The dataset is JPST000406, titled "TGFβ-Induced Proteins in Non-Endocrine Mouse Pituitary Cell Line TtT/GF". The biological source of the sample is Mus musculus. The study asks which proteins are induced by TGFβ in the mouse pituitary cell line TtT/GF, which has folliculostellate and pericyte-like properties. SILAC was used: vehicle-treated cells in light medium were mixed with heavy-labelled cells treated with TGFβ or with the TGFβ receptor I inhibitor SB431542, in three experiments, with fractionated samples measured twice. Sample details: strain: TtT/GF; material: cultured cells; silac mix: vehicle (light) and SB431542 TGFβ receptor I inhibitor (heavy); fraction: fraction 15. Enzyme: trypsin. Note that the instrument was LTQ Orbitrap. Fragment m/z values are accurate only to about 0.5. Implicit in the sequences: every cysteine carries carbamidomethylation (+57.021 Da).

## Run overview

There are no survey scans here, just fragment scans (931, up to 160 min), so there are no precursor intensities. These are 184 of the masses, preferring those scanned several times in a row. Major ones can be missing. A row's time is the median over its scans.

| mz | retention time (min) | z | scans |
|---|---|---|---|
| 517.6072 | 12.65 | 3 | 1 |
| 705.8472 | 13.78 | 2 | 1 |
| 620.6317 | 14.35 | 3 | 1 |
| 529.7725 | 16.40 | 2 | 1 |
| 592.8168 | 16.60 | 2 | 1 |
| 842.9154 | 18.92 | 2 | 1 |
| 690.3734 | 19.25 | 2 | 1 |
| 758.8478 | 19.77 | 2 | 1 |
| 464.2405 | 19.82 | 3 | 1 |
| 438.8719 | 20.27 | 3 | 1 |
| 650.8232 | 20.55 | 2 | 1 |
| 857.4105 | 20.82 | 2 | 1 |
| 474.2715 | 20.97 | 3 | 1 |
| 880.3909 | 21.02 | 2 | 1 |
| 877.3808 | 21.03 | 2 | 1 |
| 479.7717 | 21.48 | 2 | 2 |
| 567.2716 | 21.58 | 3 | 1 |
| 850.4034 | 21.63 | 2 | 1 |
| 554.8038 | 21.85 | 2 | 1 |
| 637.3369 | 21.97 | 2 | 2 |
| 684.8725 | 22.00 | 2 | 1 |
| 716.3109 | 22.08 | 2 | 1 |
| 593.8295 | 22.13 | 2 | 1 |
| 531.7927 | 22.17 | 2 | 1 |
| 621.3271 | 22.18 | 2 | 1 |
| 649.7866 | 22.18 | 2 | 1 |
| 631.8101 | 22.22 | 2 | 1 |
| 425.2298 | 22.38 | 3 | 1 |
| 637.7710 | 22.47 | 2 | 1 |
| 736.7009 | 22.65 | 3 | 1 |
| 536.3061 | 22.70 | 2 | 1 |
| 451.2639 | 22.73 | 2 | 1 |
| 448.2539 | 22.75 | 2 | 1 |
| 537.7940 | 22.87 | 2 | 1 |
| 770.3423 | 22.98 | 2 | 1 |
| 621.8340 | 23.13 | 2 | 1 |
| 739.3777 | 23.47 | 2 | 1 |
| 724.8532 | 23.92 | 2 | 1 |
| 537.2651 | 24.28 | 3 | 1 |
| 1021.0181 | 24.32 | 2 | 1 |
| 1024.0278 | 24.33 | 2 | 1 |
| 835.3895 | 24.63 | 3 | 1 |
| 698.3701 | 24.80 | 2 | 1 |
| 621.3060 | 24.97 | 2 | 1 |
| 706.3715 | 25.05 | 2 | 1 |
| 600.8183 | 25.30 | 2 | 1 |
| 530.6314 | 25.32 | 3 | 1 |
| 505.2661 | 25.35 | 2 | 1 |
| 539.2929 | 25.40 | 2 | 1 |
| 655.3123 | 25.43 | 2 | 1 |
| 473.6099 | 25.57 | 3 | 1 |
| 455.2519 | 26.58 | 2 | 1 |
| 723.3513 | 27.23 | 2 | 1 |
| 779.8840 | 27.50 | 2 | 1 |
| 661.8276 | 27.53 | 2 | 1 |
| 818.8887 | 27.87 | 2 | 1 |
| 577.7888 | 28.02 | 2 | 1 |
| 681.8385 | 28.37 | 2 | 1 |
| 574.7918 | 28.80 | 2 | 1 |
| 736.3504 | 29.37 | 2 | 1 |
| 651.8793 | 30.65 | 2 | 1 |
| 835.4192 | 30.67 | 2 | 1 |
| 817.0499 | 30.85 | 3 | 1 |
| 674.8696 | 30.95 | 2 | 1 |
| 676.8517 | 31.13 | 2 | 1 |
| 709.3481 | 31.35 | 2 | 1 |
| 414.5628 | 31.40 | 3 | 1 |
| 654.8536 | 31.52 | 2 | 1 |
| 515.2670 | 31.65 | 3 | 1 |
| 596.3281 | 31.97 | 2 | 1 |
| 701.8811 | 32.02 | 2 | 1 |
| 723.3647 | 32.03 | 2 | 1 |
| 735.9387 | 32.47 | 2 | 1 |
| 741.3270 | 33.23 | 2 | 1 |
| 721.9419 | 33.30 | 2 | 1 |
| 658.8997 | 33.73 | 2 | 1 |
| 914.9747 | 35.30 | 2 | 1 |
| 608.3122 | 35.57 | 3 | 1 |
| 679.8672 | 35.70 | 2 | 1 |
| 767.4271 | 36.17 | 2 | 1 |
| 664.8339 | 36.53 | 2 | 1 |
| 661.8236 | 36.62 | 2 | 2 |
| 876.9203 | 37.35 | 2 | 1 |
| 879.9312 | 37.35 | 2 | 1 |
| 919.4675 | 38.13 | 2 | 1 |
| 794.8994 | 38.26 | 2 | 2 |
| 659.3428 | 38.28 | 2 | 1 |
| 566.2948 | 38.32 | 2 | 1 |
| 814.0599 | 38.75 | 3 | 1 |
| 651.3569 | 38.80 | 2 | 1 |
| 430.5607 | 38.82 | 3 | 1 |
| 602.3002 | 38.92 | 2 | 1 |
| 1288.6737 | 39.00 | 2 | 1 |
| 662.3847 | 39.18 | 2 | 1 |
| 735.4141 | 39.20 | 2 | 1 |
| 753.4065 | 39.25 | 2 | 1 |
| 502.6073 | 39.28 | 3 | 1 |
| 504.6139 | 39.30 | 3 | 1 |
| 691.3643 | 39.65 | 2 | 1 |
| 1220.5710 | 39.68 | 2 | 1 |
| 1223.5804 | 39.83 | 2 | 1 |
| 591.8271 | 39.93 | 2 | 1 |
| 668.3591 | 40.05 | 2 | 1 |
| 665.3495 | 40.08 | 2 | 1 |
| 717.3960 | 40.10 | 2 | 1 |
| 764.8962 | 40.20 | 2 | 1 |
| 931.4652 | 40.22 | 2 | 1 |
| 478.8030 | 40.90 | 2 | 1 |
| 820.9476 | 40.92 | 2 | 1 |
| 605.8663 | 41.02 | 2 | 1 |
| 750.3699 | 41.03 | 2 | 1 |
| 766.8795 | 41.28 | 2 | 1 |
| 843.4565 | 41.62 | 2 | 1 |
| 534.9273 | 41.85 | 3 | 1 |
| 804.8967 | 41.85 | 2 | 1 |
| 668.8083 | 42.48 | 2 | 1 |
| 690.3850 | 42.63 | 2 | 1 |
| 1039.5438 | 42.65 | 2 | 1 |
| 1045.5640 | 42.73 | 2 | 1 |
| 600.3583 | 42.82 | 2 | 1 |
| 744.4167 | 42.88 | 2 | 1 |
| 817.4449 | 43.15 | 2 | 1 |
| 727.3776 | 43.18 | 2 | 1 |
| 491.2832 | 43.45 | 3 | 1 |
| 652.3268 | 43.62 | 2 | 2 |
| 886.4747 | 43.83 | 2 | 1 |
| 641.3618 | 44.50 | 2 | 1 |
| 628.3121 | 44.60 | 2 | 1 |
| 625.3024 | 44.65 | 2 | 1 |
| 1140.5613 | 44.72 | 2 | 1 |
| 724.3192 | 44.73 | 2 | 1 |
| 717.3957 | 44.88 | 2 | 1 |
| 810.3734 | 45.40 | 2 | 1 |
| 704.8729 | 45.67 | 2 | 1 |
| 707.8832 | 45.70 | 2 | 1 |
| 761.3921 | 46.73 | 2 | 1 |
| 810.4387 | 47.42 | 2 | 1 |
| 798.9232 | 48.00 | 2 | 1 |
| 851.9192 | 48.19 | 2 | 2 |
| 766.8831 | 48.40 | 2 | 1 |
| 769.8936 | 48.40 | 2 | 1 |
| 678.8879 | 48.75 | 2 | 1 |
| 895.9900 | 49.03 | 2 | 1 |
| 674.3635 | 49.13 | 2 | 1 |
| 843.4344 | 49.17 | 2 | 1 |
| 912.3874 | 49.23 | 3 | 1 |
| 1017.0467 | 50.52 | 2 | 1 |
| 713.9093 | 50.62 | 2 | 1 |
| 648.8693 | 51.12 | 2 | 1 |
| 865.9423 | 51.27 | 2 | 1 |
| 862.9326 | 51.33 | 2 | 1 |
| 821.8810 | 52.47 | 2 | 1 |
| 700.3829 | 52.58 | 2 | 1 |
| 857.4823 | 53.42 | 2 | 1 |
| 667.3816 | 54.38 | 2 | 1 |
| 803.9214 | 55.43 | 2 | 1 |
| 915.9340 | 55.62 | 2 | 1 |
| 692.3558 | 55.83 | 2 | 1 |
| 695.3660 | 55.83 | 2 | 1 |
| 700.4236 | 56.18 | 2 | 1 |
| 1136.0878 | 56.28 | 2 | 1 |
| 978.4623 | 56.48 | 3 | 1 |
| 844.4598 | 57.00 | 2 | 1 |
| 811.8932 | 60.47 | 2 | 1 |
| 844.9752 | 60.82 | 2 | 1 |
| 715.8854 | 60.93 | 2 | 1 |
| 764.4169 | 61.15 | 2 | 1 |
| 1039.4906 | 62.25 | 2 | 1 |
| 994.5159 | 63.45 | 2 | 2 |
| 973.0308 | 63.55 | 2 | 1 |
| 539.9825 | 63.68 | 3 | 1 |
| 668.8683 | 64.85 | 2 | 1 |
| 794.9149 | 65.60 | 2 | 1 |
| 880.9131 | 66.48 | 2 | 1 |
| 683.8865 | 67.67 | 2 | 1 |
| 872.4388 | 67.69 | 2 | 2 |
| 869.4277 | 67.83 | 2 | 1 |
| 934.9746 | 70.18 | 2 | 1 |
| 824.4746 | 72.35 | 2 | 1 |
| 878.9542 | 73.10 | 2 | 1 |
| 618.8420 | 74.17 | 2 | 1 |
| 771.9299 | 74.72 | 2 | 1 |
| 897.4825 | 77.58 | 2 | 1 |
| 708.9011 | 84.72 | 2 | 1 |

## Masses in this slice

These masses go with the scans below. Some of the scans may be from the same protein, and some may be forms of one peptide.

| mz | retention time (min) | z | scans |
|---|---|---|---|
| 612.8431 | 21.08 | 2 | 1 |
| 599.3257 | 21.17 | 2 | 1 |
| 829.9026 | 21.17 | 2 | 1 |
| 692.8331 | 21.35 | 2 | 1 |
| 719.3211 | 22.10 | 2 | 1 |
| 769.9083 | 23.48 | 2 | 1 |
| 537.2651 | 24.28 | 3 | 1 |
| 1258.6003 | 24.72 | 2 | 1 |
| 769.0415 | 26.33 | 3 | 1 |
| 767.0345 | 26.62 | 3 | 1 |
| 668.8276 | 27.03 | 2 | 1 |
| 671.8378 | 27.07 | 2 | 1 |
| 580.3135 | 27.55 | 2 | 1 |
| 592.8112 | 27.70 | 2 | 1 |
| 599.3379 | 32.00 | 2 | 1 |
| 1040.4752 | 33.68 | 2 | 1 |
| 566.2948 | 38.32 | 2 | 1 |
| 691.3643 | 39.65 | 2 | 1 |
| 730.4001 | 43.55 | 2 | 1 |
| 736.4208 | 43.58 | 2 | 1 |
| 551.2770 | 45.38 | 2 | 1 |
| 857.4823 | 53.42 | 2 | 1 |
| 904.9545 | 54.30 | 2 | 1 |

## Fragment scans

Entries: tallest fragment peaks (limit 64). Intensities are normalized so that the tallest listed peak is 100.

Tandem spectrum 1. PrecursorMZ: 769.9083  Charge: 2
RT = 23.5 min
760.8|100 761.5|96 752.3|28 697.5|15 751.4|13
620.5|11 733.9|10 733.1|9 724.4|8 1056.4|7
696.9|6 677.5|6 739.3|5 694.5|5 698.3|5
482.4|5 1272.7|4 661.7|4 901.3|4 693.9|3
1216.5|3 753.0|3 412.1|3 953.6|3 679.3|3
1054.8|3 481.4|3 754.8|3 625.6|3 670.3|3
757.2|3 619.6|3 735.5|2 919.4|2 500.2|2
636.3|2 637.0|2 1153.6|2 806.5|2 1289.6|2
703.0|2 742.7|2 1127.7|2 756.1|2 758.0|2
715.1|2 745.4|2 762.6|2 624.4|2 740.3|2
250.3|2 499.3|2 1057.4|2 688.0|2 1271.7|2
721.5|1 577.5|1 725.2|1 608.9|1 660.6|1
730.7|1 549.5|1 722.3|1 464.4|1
Marked peaks:
* 412.1 = y3 +R[Label:13C(6)]PK[Label:13C(6)]
* 620.5 = y5 +AH
* 735.5 = y6 +D
* 806.5 = y7 +A
* 953.6 = y8 +F
* 1153.6 = y10 +VT
* 670.3 = y12^2 +GE
* 733.1 = b7
* 919.4 = b9 +AD
* 1289.6 = b12 +AHR[Label:13C(6)]
* 901.3 = b9-H2O
* 1272.7 = b12-NH3
* 760.8 = precursor-H2O^2
Best candidate: QAGEVTFADAHR[Label:13C(6)]PK[Label:13C(6)]
How sure: near certain, 99%
Competing matches: nothing close

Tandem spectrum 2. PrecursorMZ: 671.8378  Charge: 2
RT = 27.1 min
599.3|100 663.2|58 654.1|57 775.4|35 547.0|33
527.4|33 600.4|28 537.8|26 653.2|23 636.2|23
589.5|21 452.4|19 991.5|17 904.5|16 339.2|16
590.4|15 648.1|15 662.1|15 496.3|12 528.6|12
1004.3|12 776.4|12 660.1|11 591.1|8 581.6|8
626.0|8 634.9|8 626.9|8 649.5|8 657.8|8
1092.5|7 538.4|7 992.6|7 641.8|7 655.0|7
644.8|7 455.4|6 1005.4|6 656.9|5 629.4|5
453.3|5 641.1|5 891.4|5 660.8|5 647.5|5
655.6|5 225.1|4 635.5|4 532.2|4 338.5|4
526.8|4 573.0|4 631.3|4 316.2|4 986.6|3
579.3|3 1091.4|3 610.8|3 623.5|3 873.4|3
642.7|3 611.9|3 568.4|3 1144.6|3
Marked peaks:
* 339.2 = y3 +SAR[Label:13C(6)]
* 452.4 = y4 +L
* 589.5 = y5 +H
* 775.4 = y7 +VS
* 904.5 = y8 +E
* 991.5 = y9 +S
* 496.3 = y9^2
* 547.0 = y10^2 +T
* 891.4 = b8
* 1091.4 = b10 +LS
* 873.4 = b8-H2O
* 986.6 = b9-H2O
* 1144.6 = b11-H2O
* 663.2 = precursor-H2O^2
* 453.3 = y4+i
* 776.4 = y7+i
* 992.6 = y9+i
Best candidate: YSTSEVSHLSAR[Label:13C(6)]
How sure: near certain, 99%
Competing matches: nothing close

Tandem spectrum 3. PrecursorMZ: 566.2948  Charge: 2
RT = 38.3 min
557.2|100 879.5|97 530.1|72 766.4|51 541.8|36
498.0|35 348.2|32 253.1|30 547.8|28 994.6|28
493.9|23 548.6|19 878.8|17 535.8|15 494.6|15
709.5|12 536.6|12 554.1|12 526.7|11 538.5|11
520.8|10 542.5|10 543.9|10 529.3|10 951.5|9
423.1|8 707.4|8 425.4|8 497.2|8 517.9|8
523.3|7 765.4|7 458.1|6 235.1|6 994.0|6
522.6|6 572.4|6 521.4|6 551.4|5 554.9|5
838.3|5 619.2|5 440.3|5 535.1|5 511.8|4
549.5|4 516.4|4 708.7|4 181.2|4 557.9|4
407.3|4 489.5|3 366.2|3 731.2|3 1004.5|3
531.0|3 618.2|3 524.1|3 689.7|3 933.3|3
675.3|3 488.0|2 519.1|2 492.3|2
Marked peaks:
* 181.2 = y1 +R[Label:13C(6)]
* 425.4 = y3 +ML
* 572.4 = y4 +F
* 709.5 = y5 +H
* 766.4 = y6 +G
* 879.5 = y7 +L
* 440.3 = y7^2
* 994.6 = y8 +D
* 498.0 = y8^2
* 253.1 = b2 +HD
* 366.2 = b3 +L
* 423.1 = b4 +G
* 707.4 = b6 +HF
* 838.3 = b7 +M
* 951.5 = b8 +L
* 407.3 = y3-H2O
* 235.1 = b2-H2O
* 348.2 = b3-H2O
* 557.2 = precursor-H2O^2
Best candidate: HDLGHFMLR[Label:13C(6)]
How sure: near certain, 99%
Competing matches: nothing close

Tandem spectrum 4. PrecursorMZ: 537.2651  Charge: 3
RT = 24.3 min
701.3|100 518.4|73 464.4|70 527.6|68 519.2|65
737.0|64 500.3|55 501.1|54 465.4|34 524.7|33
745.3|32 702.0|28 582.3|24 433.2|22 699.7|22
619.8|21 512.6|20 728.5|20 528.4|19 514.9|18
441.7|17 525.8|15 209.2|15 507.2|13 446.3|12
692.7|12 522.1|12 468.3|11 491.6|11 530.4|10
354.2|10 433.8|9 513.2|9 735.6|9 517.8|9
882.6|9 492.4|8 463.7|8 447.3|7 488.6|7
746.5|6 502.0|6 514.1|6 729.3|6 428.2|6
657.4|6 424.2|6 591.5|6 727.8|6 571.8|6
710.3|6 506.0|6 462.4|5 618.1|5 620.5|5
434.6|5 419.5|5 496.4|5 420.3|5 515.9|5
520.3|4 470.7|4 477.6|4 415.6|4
Marked peaks:
* 468.3 = y4
* 582.3 = y5 +N
* 745.3 = y6 +Y
* 882.6 = y7 +H
* 441.7 = y7^2
* 591.5 = y10^2 +LGE
* 619.8 = y11^2 +G
* 701.3 = y12^2 +Y
* 737.0 = y13^2 +A
* 209.2 = b2 +HA
* 514.9 = b9^2
* 571.8 = b10^2 +N
* 354.2 = b3-H2O
* 710.3 = b7-H2O
* 746.5 = y6+i
Best candidate: HAYGLGEHYNSVTR[Label:13C(6)]
How sure: near certain, 99%
Competing matches: nothing close

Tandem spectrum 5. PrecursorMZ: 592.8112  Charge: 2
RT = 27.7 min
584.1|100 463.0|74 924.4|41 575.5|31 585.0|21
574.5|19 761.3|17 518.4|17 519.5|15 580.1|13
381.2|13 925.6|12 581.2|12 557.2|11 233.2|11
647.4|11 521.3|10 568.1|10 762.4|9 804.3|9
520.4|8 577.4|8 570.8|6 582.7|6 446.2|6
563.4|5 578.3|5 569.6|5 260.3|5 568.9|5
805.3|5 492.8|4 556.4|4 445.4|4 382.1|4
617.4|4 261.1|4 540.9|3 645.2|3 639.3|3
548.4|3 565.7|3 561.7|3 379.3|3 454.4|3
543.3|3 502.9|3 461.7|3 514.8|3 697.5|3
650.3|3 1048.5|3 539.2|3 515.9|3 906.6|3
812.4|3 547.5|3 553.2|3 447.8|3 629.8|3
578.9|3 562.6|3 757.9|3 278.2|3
Marked peaks:
* 381.2 = y3 +TVR[Label:13C(6)]
* 518.4 = y4 +H
* 647.4 = y5 +E
* 761.3 = y6 +N
* 924.4 = y7 +Y
* 463.0 = y7^2
* 261.1 = b2 +FL
* 804.3 = b6
* 650.3 = b5-NH3
* 233.2 = a2
* 639.3 = a5
* 584.1 = precursor-H2O^2
* 382.1 = y3+i
* 762.4 = y6+i
* 805.3 = b6+i
* 925.6 = y7+i
Best candidate: FLYNEHTVR[Label:13C(6)]
How sure: near certain, 99%
Competing matches: nothing close

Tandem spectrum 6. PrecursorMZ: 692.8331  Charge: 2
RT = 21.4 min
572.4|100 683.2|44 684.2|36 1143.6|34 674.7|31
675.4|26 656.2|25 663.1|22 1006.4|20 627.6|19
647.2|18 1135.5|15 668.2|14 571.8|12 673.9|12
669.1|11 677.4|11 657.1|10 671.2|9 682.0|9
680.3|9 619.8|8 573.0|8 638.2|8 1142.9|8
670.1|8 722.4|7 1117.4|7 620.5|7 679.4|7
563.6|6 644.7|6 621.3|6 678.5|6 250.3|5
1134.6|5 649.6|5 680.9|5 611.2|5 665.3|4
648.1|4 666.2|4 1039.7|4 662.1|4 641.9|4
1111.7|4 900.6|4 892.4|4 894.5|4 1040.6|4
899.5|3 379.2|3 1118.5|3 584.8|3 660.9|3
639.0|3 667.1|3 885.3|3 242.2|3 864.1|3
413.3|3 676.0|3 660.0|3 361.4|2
Marked peaks:
* 250.3 = y2 +PK[Label:13C(6)]
* 413.3 = y3 +Y
* 663.1 = y5 +YS
* 892.4 = y7 +ND
* 1006.4 = y8 +N
* 1143.6 = y9 +H
* 572.4 = y9^2
* 242.2 = b2 +IQ
* 379.2 = b3 +H
* 722.4 = b6 +NND
* 885.3 = b7 +Y
* 1135.5 = b9 +SY
* 1117.4 = b9-H2O
Best candidate: IQHNNDYSYPK[Label:13C(6)]
How sure: near certain, 99%
Competing matches: nothing close

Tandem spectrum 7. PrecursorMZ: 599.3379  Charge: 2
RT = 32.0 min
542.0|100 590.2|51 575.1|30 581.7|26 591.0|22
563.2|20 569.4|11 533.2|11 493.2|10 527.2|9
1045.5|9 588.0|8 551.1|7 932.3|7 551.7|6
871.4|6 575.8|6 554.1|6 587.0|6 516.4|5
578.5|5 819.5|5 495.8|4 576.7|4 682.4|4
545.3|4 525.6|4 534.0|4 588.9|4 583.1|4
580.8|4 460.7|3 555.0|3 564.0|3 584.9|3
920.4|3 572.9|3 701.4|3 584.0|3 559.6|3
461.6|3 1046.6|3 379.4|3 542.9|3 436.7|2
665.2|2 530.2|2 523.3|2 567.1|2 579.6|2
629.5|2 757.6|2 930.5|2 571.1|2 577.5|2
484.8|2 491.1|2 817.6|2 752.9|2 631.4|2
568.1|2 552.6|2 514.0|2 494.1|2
Marked peaks:
* 379.4 = y3 +IIK[Label:13C(6)]
* 516.4 = y4 +H
* 629.5 = y5 +L
* 757.6 = y6 +Q
* 493.2 = y8^2 +NN
* 542.0 = y9^2 +P
* 569.4 = b5
* 682.4 = b6 +L
* 819.5 = b7 +H
* 1045.5 = b9 +II
* 590.2 = precursor-H2O^2
* 1046.6 = b9+i
Best candidate: DPNNQLHIIK[Label:13C(6)]
How sure: near certain, 99%
Competing matches: nothing close

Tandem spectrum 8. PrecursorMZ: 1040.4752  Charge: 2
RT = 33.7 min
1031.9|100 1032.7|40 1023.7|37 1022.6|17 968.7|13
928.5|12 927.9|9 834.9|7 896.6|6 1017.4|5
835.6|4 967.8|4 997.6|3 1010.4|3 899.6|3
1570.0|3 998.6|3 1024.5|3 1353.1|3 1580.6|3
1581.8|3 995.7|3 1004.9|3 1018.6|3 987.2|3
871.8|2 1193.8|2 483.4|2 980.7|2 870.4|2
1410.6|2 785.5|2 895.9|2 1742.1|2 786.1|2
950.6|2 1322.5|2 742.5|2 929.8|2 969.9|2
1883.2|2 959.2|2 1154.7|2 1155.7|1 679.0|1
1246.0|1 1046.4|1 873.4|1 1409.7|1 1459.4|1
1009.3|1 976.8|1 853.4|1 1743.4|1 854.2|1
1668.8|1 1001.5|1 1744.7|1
Marked peaks:
* 870.4 = y7
* 785.5 = y13^2
* 899.6 = y15^2 +EV
* 927.9 = y16^2 +G
* 967.8 = y17-H2O^2
* 1193.8 = b11-NH3
* 1031.9 = precursor-H2O^2
Best candidate: QPGEVCGPTHFQCVSTNR[Label:13C(6)]
How sure: near certain, 99%
Competing matches: nothing close

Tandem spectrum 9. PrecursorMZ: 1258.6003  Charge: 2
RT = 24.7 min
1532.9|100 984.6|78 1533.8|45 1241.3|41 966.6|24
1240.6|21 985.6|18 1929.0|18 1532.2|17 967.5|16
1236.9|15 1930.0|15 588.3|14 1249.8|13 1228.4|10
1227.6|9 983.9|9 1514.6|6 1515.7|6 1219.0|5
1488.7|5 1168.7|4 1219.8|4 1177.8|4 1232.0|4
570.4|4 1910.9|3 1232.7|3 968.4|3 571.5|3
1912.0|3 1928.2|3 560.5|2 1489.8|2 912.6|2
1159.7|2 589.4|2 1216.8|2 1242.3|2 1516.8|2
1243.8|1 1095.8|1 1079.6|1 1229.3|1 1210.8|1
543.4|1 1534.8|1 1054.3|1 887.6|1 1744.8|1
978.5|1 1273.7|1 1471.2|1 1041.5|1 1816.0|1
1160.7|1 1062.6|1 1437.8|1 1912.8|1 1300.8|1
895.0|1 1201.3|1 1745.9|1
Marked peaks:
* 978.5 = y7
* 1079.6 = y8 +T
* 1532.9 = y13
* 1929.0 = y17
* 1177.8 = y22^2
* 588.3 = b6
* 984.6 = b10
* 1514.6 = y13-H2O
* 1910.9 = y17-H2O
* 570.4 = b6-H2O
* 966.6 = b10-H2O
* 560.5 = a6
* 1249.8 = precursor-H2O^2
* 589.4 = b6+i
* 985.6 = b10+i
* 1533.8 = y13+i
* 1930.0 = y17+i
Best candidate: R[Label:13C(6)]PGAAEPSPDGTTGHTYNQYTQR[Label:13C(6)]
How sure: near certain, 99%
Competing matches: nothing close

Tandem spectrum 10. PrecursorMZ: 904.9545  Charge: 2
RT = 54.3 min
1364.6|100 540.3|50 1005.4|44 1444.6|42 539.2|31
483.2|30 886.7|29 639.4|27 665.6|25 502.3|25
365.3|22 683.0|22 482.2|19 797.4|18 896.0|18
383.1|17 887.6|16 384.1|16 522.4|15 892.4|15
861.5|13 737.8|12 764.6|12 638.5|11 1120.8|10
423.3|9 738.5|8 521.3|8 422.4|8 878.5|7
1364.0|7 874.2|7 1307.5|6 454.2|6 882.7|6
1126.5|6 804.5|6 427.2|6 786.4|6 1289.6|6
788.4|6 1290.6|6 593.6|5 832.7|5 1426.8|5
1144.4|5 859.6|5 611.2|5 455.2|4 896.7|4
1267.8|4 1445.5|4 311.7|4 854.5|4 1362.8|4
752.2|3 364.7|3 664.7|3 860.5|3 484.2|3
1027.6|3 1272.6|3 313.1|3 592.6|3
Marked peaks:
* 365.3 = y3 +PSR[Label:13C(6)]
* 502.3 = y4 +H
* 665.6 = y5 +Y
* 764.6 = y6 +V
* 892.4 = y7 +Q
* 1005.4 = y8 +L
* 1120.8 = y9 +D
* 1267.8 = y10 +F
* 1364.6 = y11 +P
* 683.0 = y11^2
* 797.4 = y13^2 +TQ
* 854.5 = y14^2 +N
* 804.5 = b7
* 1144.4 = b10 +LQV
* 1307.5 = b11 +Y
* 1444.6 = b12 +H
* 427.2 = b4-H2O
* 786.4 = b7-H2O
* 1027.6 = b9-H2O
* 1126.5 = b10-H2O
* 1289.6 = b11-H2O
* 1426.8 = b12-H2O
* 896.0 = precursor-H2O^2
* 1445.5 = b12+i
Best candidate: TNTQPFDLQVYHPSR[Label:13C(6)]
How sure: near certain, 99%
Competing matches: nothing close

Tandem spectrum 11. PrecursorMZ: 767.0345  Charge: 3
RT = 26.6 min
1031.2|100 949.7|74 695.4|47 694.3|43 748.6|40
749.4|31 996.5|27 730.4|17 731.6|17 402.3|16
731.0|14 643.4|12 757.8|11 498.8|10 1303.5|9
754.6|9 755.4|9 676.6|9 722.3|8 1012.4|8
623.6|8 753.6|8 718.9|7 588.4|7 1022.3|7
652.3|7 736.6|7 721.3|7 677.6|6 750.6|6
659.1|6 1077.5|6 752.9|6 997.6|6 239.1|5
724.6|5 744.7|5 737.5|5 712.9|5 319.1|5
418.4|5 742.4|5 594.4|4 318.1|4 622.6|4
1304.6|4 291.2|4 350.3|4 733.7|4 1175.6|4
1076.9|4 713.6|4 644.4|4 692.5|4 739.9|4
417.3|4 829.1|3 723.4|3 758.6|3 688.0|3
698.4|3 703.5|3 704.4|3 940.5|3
Marked peaks:
* 996.5 = y8
* 498.8 = y8^2
* 949.7 = y16^2
* 1031.2 = y17^2 +Y
* 239.1 = b2 +TH
* 402.3 = b3 +Y
* 698.4 = b6 +PAQ
* 1012.4 = b9 +QGE
* 1175.6 = b10 +Y
* 588.4 = b10^2
* 1303.5 = b11 +Q
* 652.3 = b11^2
* 1076.9 = b18^2
* 643.4 = y5 or b11-H2O^2
* 997.6 = y8+i
* 1304.6 = b11+i
Best candidate: THYPAQQGEYQPQQPVYHK
How sure: near certain, 99%
Competing matches: nothing close

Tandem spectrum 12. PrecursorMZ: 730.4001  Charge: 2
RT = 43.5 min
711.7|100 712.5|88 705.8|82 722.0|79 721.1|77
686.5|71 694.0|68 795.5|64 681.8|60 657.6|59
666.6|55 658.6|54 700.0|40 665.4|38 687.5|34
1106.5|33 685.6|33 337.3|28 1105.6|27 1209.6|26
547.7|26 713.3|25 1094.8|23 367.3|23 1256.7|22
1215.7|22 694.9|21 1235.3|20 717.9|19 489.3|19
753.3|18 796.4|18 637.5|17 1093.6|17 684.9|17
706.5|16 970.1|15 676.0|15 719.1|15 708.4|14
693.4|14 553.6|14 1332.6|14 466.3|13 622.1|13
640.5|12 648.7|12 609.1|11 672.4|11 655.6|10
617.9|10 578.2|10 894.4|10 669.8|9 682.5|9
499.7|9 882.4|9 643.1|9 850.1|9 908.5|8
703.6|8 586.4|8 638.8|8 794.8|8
Marked peaks:
* 367.3 = y3 +YGK
* 466.3 = y4 +V
* 1105.6 = y9
* 553.6 = y9^2
* 617.9 = y10^2 +E
* 666.6 = y11^2 +P
* 1093.6 = b9
* 1256.7 = b10 +Y
* 337.3 = b3-H2O
* 657.6 = b11^2 or y11-H2O^2
* 721.1 = precursor-H2O^2
Best candidate: KPEHELFLVYGK
How sure: very likely, 95%
Competing matches: nothing close

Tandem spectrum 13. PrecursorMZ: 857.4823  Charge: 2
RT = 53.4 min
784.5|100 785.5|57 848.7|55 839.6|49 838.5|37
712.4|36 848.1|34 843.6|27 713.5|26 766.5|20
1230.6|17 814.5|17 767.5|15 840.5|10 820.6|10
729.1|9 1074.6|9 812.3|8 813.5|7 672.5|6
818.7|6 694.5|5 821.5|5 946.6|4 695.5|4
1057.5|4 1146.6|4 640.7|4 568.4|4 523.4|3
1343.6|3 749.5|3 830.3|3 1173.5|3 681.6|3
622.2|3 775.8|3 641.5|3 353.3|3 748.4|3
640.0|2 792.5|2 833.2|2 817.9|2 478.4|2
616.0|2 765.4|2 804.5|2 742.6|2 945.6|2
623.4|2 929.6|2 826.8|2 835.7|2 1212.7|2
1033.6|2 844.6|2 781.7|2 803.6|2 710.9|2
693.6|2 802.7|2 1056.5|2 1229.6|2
Marked peaks:
* 568.4 = y5
* 681.6 = y6 +L
* 946.6 = y8 +QH
* 1074.6 = y9 +Q
* 1230.6 = y11 +GV
* 616.0 = y11^2
* 672.5 = y12^2 +L
* 729.1 = y13^2 +L
* 1033.6 = b9
* 1146.6 = b10 +L
* 929.6 = y8-NH3
* 1057.5 = y9-NH3
* 1212.7 = y11-H2O
* 353.3 = b3-H2O
* 523.4 = b5-H2O
* 622.2 = b6-H2O
* 848.7 = precursor-H2O^2
Best candidate: EQLLGVQQHLSNTLK[Label:13C(6)]
How sure: near certain, 99%
Competing matches: nothing close

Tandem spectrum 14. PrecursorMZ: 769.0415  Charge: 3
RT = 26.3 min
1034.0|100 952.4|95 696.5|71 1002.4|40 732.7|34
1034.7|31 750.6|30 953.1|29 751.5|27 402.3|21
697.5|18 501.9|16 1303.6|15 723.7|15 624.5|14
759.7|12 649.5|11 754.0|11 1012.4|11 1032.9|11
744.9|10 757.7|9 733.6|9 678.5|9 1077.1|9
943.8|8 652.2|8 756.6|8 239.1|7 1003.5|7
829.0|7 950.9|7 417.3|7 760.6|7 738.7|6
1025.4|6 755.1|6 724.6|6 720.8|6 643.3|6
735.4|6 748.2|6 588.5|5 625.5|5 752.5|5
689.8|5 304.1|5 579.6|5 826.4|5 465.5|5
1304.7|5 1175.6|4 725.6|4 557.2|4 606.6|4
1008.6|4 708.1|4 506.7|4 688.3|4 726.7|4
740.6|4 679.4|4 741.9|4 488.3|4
Relative to scan 11, this peptide measures about 6.02 Da heavier. Shared peaks include that scan's b2, b3, b9, b10, b10^2, b11, b11^2 and b18^2. Shifted by that mass, divided by the ion's charge: scan 11's y8 to 1002.4, y8^2 to 501.9, y16^2 to 952.4, y17^2 to 1034.0.
Marked peaks:
* 649.5 = y5
* 1002.4 = y8 +PQQ
* 501.9 = y8^2
* 740.6 = y12^2
* 952.4 = y16^2
* 1034.0 = y17^2 +Y
* 239.1 = b2 +TH
* 402.3 = b3 +Y
* 826.4 = b7
* 1012.4 = b9 +GE
* 506.7 = b9^2
* 1175.6 = b10 +Y
* 588.5 = b10^2
* 1303.6 = b11 +Q
* 652.2 = b11^2
* 829.0 = b14^2 +PQQ
* 1008.6 = b17^2 +PVY
* 1077.1 = b18^2 +H
* 943.8 = y16-H2O^2 or y16-NH3^2
* 1003.5 = y8+i
* 1304.7 = b11+i
Best candidate: THYPAQQGEYQPQQPVYHK[Label:13C(6)]
How sure: near certain, 99%
Competing matches: nothing close

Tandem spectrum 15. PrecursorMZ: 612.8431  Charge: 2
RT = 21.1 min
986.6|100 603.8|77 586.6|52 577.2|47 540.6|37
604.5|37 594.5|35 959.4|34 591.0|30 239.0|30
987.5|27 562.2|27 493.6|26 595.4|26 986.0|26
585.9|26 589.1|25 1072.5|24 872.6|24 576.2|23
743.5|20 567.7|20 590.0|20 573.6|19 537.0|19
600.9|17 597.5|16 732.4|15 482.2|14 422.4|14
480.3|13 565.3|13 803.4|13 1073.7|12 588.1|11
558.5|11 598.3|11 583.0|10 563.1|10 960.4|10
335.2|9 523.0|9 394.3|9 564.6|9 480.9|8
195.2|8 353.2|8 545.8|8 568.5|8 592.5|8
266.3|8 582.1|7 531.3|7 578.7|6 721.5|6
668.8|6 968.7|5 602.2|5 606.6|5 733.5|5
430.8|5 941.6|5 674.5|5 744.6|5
Marked peaks:
* 266.3 = y2 +LK[Label:13C(6)]
* 422.4 = y4 +GV
* 606.6 = y6 +LA
* 743.5 = y7 +H
* 872.6 = y8 +E
* 986.6 = y9 +N
* 239.0 = b2 +TH
* 353.2 = b3 +N
* 482.2 = b4 +E
* 732.4 = b6 +HL
* 803.4 = b7 +A
* 430.8 = b8^2 +G
* 959.4 = b9 +V
* 480.3 = b9^2
* 1072.5 = b10 +L
* 537.0 = b10^2
* 968.7 = y9-H2O
* 335.2 = b3-H2O
* 941.6 = b9-H2O
* 603.8 = precursor-H2O^2
* 733.5 = b6+i
* 744.6 = y7+i
* 960.4 = b9+i
* 987.5 = y9+i
* 1073.7 = b10+i
Best candidate: THNEHLAGVLK[Label:13C(6)]
How sure: near certain, 99%
Competing matches: nothing close

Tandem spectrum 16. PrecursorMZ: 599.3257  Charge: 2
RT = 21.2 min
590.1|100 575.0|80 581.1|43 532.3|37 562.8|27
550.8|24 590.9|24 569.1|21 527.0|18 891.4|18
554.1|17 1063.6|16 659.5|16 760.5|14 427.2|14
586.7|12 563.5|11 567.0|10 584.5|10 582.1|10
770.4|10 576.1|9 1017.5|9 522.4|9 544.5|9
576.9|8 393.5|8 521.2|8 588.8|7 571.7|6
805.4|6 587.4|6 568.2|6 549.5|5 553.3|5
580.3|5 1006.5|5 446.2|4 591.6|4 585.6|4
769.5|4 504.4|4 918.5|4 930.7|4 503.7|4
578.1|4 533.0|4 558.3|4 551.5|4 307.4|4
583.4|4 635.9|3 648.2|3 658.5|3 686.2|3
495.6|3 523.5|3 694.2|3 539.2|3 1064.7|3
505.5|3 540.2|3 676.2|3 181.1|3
Marked peaks:
* 181.1 = y1 +R[Label:13C(6)]
* 522.4 = y4 +ELV
* 659.5 = y5 +H
* 760.5 = y6 +T
* 891.4 = y7 +M
* 446.2 = y7^2
* 1006.5 = y8 +D
* 503.7 = y8^2
* 1063.6 = y9 +G
* 532.3 = y9^2
* 539.2 = b5
* 676.2 = b6 +H
* 805.4 = b7 +E
* 918.5 = b8 +L
* 1017.5 = b9 +V
* 504.4 = y4-H2O
* 521.2 = b5-H2O
* 590.1 = precursor-H2O^2
* 523.5 = y4+i
* 1064.7 = y9+i
Best candidate: K[Label:13C(6)]GDMTHELVR[Label:13C(6)]
How sure: near certain, 99%
Competing matches: nothing close

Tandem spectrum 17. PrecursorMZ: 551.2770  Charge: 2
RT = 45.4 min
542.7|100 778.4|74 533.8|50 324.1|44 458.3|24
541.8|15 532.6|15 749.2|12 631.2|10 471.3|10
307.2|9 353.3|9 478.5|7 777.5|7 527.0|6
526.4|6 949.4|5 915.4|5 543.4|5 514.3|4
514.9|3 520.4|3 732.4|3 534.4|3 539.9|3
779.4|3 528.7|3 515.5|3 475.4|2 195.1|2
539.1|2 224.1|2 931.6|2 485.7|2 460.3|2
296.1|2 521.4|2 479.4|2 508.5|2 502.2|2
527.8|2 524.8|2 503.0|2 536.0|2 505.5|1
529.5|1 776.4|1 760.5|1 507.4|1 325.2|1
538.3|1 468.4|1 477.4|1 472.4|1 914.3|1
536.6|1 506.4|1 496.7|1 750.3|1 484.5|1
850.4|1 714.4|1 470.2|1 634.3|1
Marked peaks:
* 353.3 = y3 +TVK[Label:13C(6)]
* 631.2 = y5 +YD
* 778.4 = y6 +F
* 915.4 = y7 +H
* 458.3 = y7^2
* 324.1 = b2 +WH
* 471.3 = b3 +F
* 749.2 = b5 +YD
* 949.4 = b7 +TV
* 296.1 = a2
* 307.2 = y5-H2O^2 or b2-NH3
* 542.7 = precursor-H2O^2
* 472.4 = b3+i
* 750.3 = b5+i
* 779.4 = y6+i
Best candidate: WHFYDTVK[Label:13C(6)]
How sure: near certain, 99%
Competing matches: nothing close

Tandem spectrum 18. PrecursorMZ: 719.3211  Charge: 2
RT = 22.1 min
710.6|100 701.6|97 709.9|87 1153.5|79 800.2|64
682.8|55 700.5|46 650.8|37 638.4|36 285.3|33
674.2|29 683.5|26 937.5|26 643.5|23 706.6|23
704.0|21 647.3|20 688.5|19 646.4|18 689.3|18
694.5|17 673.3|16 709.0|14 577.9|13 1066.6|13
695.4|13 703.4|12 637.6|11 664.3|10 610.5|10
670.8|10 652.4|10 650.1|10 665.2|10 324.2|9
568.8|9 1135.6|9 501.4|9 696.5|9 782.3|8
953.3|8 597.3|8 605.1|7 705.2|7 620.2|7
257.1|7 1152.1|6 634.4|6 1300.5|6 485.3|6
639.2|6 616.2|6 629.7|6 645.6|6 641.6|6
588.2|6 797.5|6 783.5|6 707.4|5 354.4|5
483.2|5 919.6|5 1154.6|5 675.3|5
Marked peaks:
* 485.3 = y4
* 616.2 = y5 +M
* 703.4 = y6 +S
* 800.2 = y7 +P
* 937.5 = y8 +H
* 1066.6 = y9 +E
* 1153.5 = y10 +S
* 1300.5 = y11 +F
* 650.8 = y11^2
* 285.3 = b2 +HF
* 501.4 = b4 +SE
* 638.4 = b5 +H
* 953.3 = b8 +PSM
* 643.5 = b11^2 +SNM
* 919.6 = y8-H2O
* 1135.6 = y10-H2O
* 354.4 = b3-H2O
* 483.2 = b4-H2O
* 620.2 = b5-H2O
* 257.1 = a2
* 610.5 = a5
* 710.6 = precursor-H2O^2
* 639.2 = b5+i
Best candidate: HFSEHPSMSNMK[Label:13C(6)]
How sure: near certain, 99%
Competing matches: nothing close

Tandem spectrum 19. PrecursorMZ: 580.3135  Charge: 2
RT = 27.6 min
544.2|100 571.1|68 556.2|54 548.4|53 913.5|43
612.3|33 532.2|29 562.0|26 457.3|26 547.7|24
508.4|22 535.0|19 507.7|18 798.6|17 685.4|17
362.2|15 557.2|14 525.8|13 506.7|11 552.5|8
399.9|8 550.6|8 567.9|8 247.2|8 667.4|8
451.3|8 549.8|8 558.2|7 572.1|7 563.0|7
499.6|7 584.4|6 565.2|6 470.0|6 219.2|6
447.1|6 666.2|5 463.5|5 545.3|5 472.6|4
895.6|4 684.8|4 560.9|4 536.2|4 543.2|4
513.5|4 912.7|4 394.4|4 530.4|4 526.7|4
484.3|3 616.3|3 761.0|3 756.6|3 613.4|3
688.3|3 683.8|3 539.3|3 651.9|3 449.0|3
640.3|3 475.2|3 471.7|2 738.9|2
Marked peaks:
* 394.4 = y4
* 451.3 = y5 +G
* 548.4 = y6 +P
* 685.4 = y7 +H
* 798.6 = y8 +L
* 399.9 = y8^2
* 913.5 = y9 +D
* 247.2 = b2 +FV
* 362.2 = b3 +D
* 475.2 = b4 +L
* 612.3 = b5 +H
* 530.4 = y6-H2O
* 667.4 = y7-H2O
* 895.6 = y9-H2O
* 457.3 = b4-H2O
* 219.2 = a2
* 584.4 = a5
* 571.1 = precursor-H2O^2
* 613.4 = b5+i
Best candidate: FVDLHPGGPSK[Label:13C(6)]
How sure: near certain, 99%
Competing matches: nothing close

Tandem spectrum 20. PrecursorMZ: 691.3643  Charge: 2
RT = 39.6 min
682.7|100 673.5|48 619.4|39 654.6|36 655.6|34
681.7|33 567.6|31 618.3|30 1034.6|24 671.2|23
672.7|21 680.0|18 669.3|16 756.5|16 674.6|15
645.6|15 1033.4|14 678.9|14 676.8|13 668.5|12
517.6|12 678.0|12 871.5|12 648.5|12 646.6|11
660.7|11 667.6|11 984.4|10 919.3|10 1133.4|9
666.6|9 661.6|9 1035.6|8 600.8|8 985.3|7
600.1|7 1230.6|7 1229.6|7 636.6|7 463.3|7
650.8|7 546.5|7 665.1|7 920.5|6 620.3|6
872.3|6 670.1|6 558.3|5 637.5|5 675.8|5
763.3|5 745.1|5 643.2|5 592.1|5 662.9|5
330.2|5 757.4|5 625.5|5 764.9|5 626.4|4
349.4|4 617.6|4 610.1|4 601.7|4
Marked peaks:
* 463.3 = y4
* 619.4 = y6 +GV
* 756.5 = y7 +H
* 871.5 = y8 +D
* 1034.6 = y9 +Y
* 567.6 = y10^2 +V
* 618.3 = y11^2 +T
* 763.3 = b6
* 919.3 = b8 +GV
* 1033.4 = b9 +N
* 1229.6 = b11 +PV
* 330.2 = b3-H2O
* 682.7 = precursor-H2O^2
* 620.3 = y6+i
* 757.4 = y7+i
* 872.3 = y8+i
* 920.5 = b8+i
* 1035.6 = y9+i
Best candidate: FTVYDHGVNPVK[Label:13C(6)]
How sure: near certain, 99%
Competing matches: nothing close

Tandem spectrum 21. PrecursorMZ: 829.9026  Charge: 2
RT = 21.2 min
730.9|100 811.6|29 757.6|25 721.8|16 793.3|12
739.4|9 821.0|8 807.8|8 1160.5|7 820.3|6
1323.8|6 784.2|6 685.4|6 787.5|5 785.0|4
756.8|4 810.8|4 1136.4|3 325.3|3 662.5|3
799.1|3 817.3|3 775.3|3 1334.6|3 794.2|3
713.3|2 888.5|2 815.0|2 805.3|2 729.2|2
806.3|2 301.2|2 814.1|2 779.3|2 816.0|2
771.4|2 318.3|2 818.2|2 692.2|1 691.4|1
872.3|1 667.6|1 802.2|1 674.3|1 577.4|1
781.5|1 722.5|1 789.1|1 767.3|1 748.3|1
Marked peaks:
* 325.3 = y3 +GSR[Label:13C(6)]
* 787.5 = y7
* 888.5 = y8 +T
* 1160.5 = y11 +GSQ
* 1323.8 = y12 +Y
* 662.5 = y12^2
* 730.9 = y13^2 +H
* 771.4 = b7
* 1334.6 = b12
* 721.8 = y13-H2O^2
* 821.0 = precursor-H2O^2
Best candidate: TPHYGSQTPLHDGSR[Label:13C(6)]
How sure: near certain, 99%
Competing matches: nothing close

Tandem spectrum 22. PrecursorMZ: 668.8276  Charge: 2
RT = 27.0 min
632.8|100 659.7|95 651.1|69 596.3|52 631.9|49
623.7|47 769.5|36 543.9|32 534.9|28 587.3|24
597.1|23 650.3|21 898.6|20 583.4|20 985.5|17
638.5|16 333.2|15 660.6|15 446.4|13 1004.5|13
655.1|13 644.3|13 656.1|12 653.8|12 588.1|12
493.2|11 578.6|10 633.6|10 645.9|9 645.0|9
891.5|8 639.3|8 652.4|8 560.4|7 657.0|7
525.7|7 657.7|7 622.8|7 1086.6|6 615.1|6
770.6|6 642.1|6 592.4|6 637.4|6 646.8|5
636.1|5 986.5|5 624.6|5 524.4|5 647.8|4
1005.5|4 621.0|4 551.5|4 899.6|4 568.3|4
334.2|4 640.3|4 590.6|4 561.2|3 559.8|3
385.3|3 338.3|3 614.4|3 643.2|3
Relative to scan 2, the neutral mass is about 6.02 Da lighter. Recurring here: scan 2's b8. Moved by the same mass: that scan's y3 to 333.2, y4 to 446.4, y5 to 583.4, y7 to 769.5, y8 to 898.6.
Marked peaks:
* 333.2 = y3 +SAR
* 446.4 = y4 +L
* 583.4 = y5 +H
* 769.5 = y7 +VS
* 385.3 = y7^2
* 898.6 = y8 +E
* 985.5 = y9 +S
* 493.2 = y9^2
* 1086.6 = y10 +T
* 543.9 = y10^2
* 587.3 = y11^2 +S
* 568.3 = b5
* 891.5 = b8 +VSH
* 1004.5 = b9 +L
* 652.4 = y6-H2O
* 534.9 = y10-H2O^2
* 659.7 = precursor-H2O^2
* 770.6 = y7+i
* 899.6 = y8+i
* 1005.5 = b9+i
Best candidate: YSTSEVSHLSAR
How sure: near certain, 99%
Competing matches: nothing close

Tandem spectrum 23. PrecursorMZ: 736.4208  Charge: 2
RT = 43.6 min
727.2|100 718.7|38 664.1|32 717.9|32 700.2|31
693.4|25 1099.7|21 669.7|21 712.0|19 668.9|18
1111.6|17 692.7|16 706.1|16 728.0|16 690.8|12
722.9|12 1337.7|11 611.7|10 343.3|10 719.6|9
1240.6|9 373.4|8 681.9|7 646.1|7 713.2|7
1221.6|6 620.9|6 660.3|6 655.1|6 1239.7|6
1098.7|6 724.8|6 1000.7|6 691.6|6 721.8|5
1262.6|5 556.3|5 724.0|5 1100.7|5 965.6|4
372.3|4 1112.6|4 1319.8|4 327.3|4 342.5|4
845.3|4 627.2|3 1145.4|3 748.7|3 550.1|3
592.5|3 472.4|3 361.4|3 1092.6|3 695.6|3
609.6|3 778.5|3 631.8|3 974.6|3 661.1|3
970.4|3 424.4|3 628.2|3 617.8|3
Marked peaks:
* 373.4 = y3 +YGK[Label:13C(6)]
* 472.4 = y4 +V
* 974.6 = y8
* 1111.6 = y9 +H
* 556.3 = y9^2
* 1240.6 = y10 +E
* 620.9 = y10^2
* 1337.7 = y11 +P
* 669.7 = y11^2
* 627.2 = b5
* 1000.7 = b8 +LFL
* 1099.7 = b9 +V
* 1262.6 = b10 +Y
* 343.3 = b3-H2O
* 727.2 = precursor-H2O^2
* 1100.7 = b9+i
* 1112.6 = y9+i
Best candidate: K[Label:13C(6)]PEHELFLVYGK[Label:13C(6)]
How sure: near certain, 99%
Competing matches: nothing close

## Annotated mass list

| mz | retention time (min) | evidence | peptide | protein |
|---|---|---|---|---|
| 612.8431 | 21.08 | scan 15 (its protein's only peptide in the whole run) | THNEHLAGVLK[Label:13C(6)] | Gtf2e2 (rests on one peptide) |
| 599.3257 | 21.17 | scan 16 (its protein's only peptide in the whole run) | K[Label:13C(6)]GDMTHELVR[Label:13C(6)] | Tns1 (rests on one peptide) |
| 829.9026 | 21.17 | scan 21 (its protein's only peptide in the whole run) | TPHYGSQTPLHDGSR[Label:13C(6)] | Supt5h (rests on one peptide) |
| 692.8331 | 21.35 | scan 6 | IQHNNDYSYPK[Label:13C(6)] | Trappc8 |
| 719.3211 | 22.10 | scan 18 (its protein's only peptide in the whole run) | HFSEHPSMSNMK[Label:13C(6)] | Htatsf1 (rests on one peptide) |
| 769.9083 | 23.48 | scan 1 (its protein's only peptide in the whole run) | QAGEVTFADAHR[Label:13C(6)]PK[Label:13C(6)] | Srsf5 (rests on one peptide) |
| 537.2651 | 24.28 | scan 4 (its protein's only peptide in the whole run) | HAYGLGEHYNSVTR[Label:13C(6)] | Otud6b (rests on one peptide) |
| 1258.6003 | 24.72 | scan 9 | R[Label:13C(6)]PGAAEPSPDGTTGHTYNQYTQR[Label:13C(6)] | Fn1 |
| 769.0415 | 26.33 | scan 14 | THYPAQQGEYQPQQPVYHK[Label:13C(6)] | Bag3 |
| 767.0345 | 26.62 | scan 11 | THYPAQQGEYQPQQPVYHK | Bag3 |
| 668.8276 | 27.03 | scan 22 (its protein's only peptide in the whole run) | YSTSEVSHLSAR | Dcbld2 (rests on one peptide) |
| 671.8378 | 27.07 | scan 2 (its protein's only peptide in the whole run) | YSTSEVSHLSAR[Label:13C(6)] | Dcbld2 (rests on one peptide) |
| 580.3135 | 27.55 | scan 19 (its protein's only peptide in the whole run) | FVDLHPGGPSK[Label:13C(6)] | Suox (rests on one peptide) |
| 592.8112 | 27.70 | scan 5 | FLYNEHTVR[Label:13C(6)] | Iars1 |
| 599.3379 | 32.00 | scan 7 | DPNNQLHIIK[Label:13C(6)] | Trappc8 |
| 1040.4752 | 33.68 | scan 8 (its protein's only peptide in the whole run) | QPGEVCGPTHFQCVSTNR[Label:13C(6)] | Hspg2 (rests on one peptide) |
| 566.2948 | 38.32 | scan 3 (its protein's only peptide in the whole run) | HDLGHFMLR[Label:13C(6)] | Blvrb (rests on one peptide) |
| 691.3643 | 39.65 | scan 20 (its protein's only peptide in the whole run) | FTVYDHGVNPVK[Label:13C(6)] | Tulp3 (rests on one peptide) |
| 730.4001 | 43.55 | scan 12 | KPEHELFLVYGK | Lrp1 |
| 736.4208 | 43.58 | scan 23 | K[Label:13C(6)]PEHELFLVYGK[Label:13C(6)] | Lrp1 |
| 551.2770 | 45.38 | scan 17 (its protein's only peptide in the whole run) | WHFYDTVK[Label:13C(6)] | Sdha (rests on one peptide) |
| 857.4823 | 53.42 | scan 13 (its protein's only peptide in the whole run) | EQLLGVQQHLSNTLK[Label:13C(6)] | Specc1l (rests on one peptide) |
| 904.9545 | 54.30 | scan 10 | TNTQPFDLQVYHPSR[Label:13C(6)] | Lrp1 |

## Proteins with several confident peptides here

- Scans 6 and 7: 2 peptides of Trafficking protein particle complex 8 (Trappc8, A0A286YCX6). These scans cover residues 57-66 and 173-183 of its 1437 residues.
- Scans 10, 12 and 23: 2 peptides of Prolow-density lipoprotein receptor-related protein 1 (Lrp1, Q91ZX7). These scans cover residues 522-533 and 1519-1533 of its 4545 residues.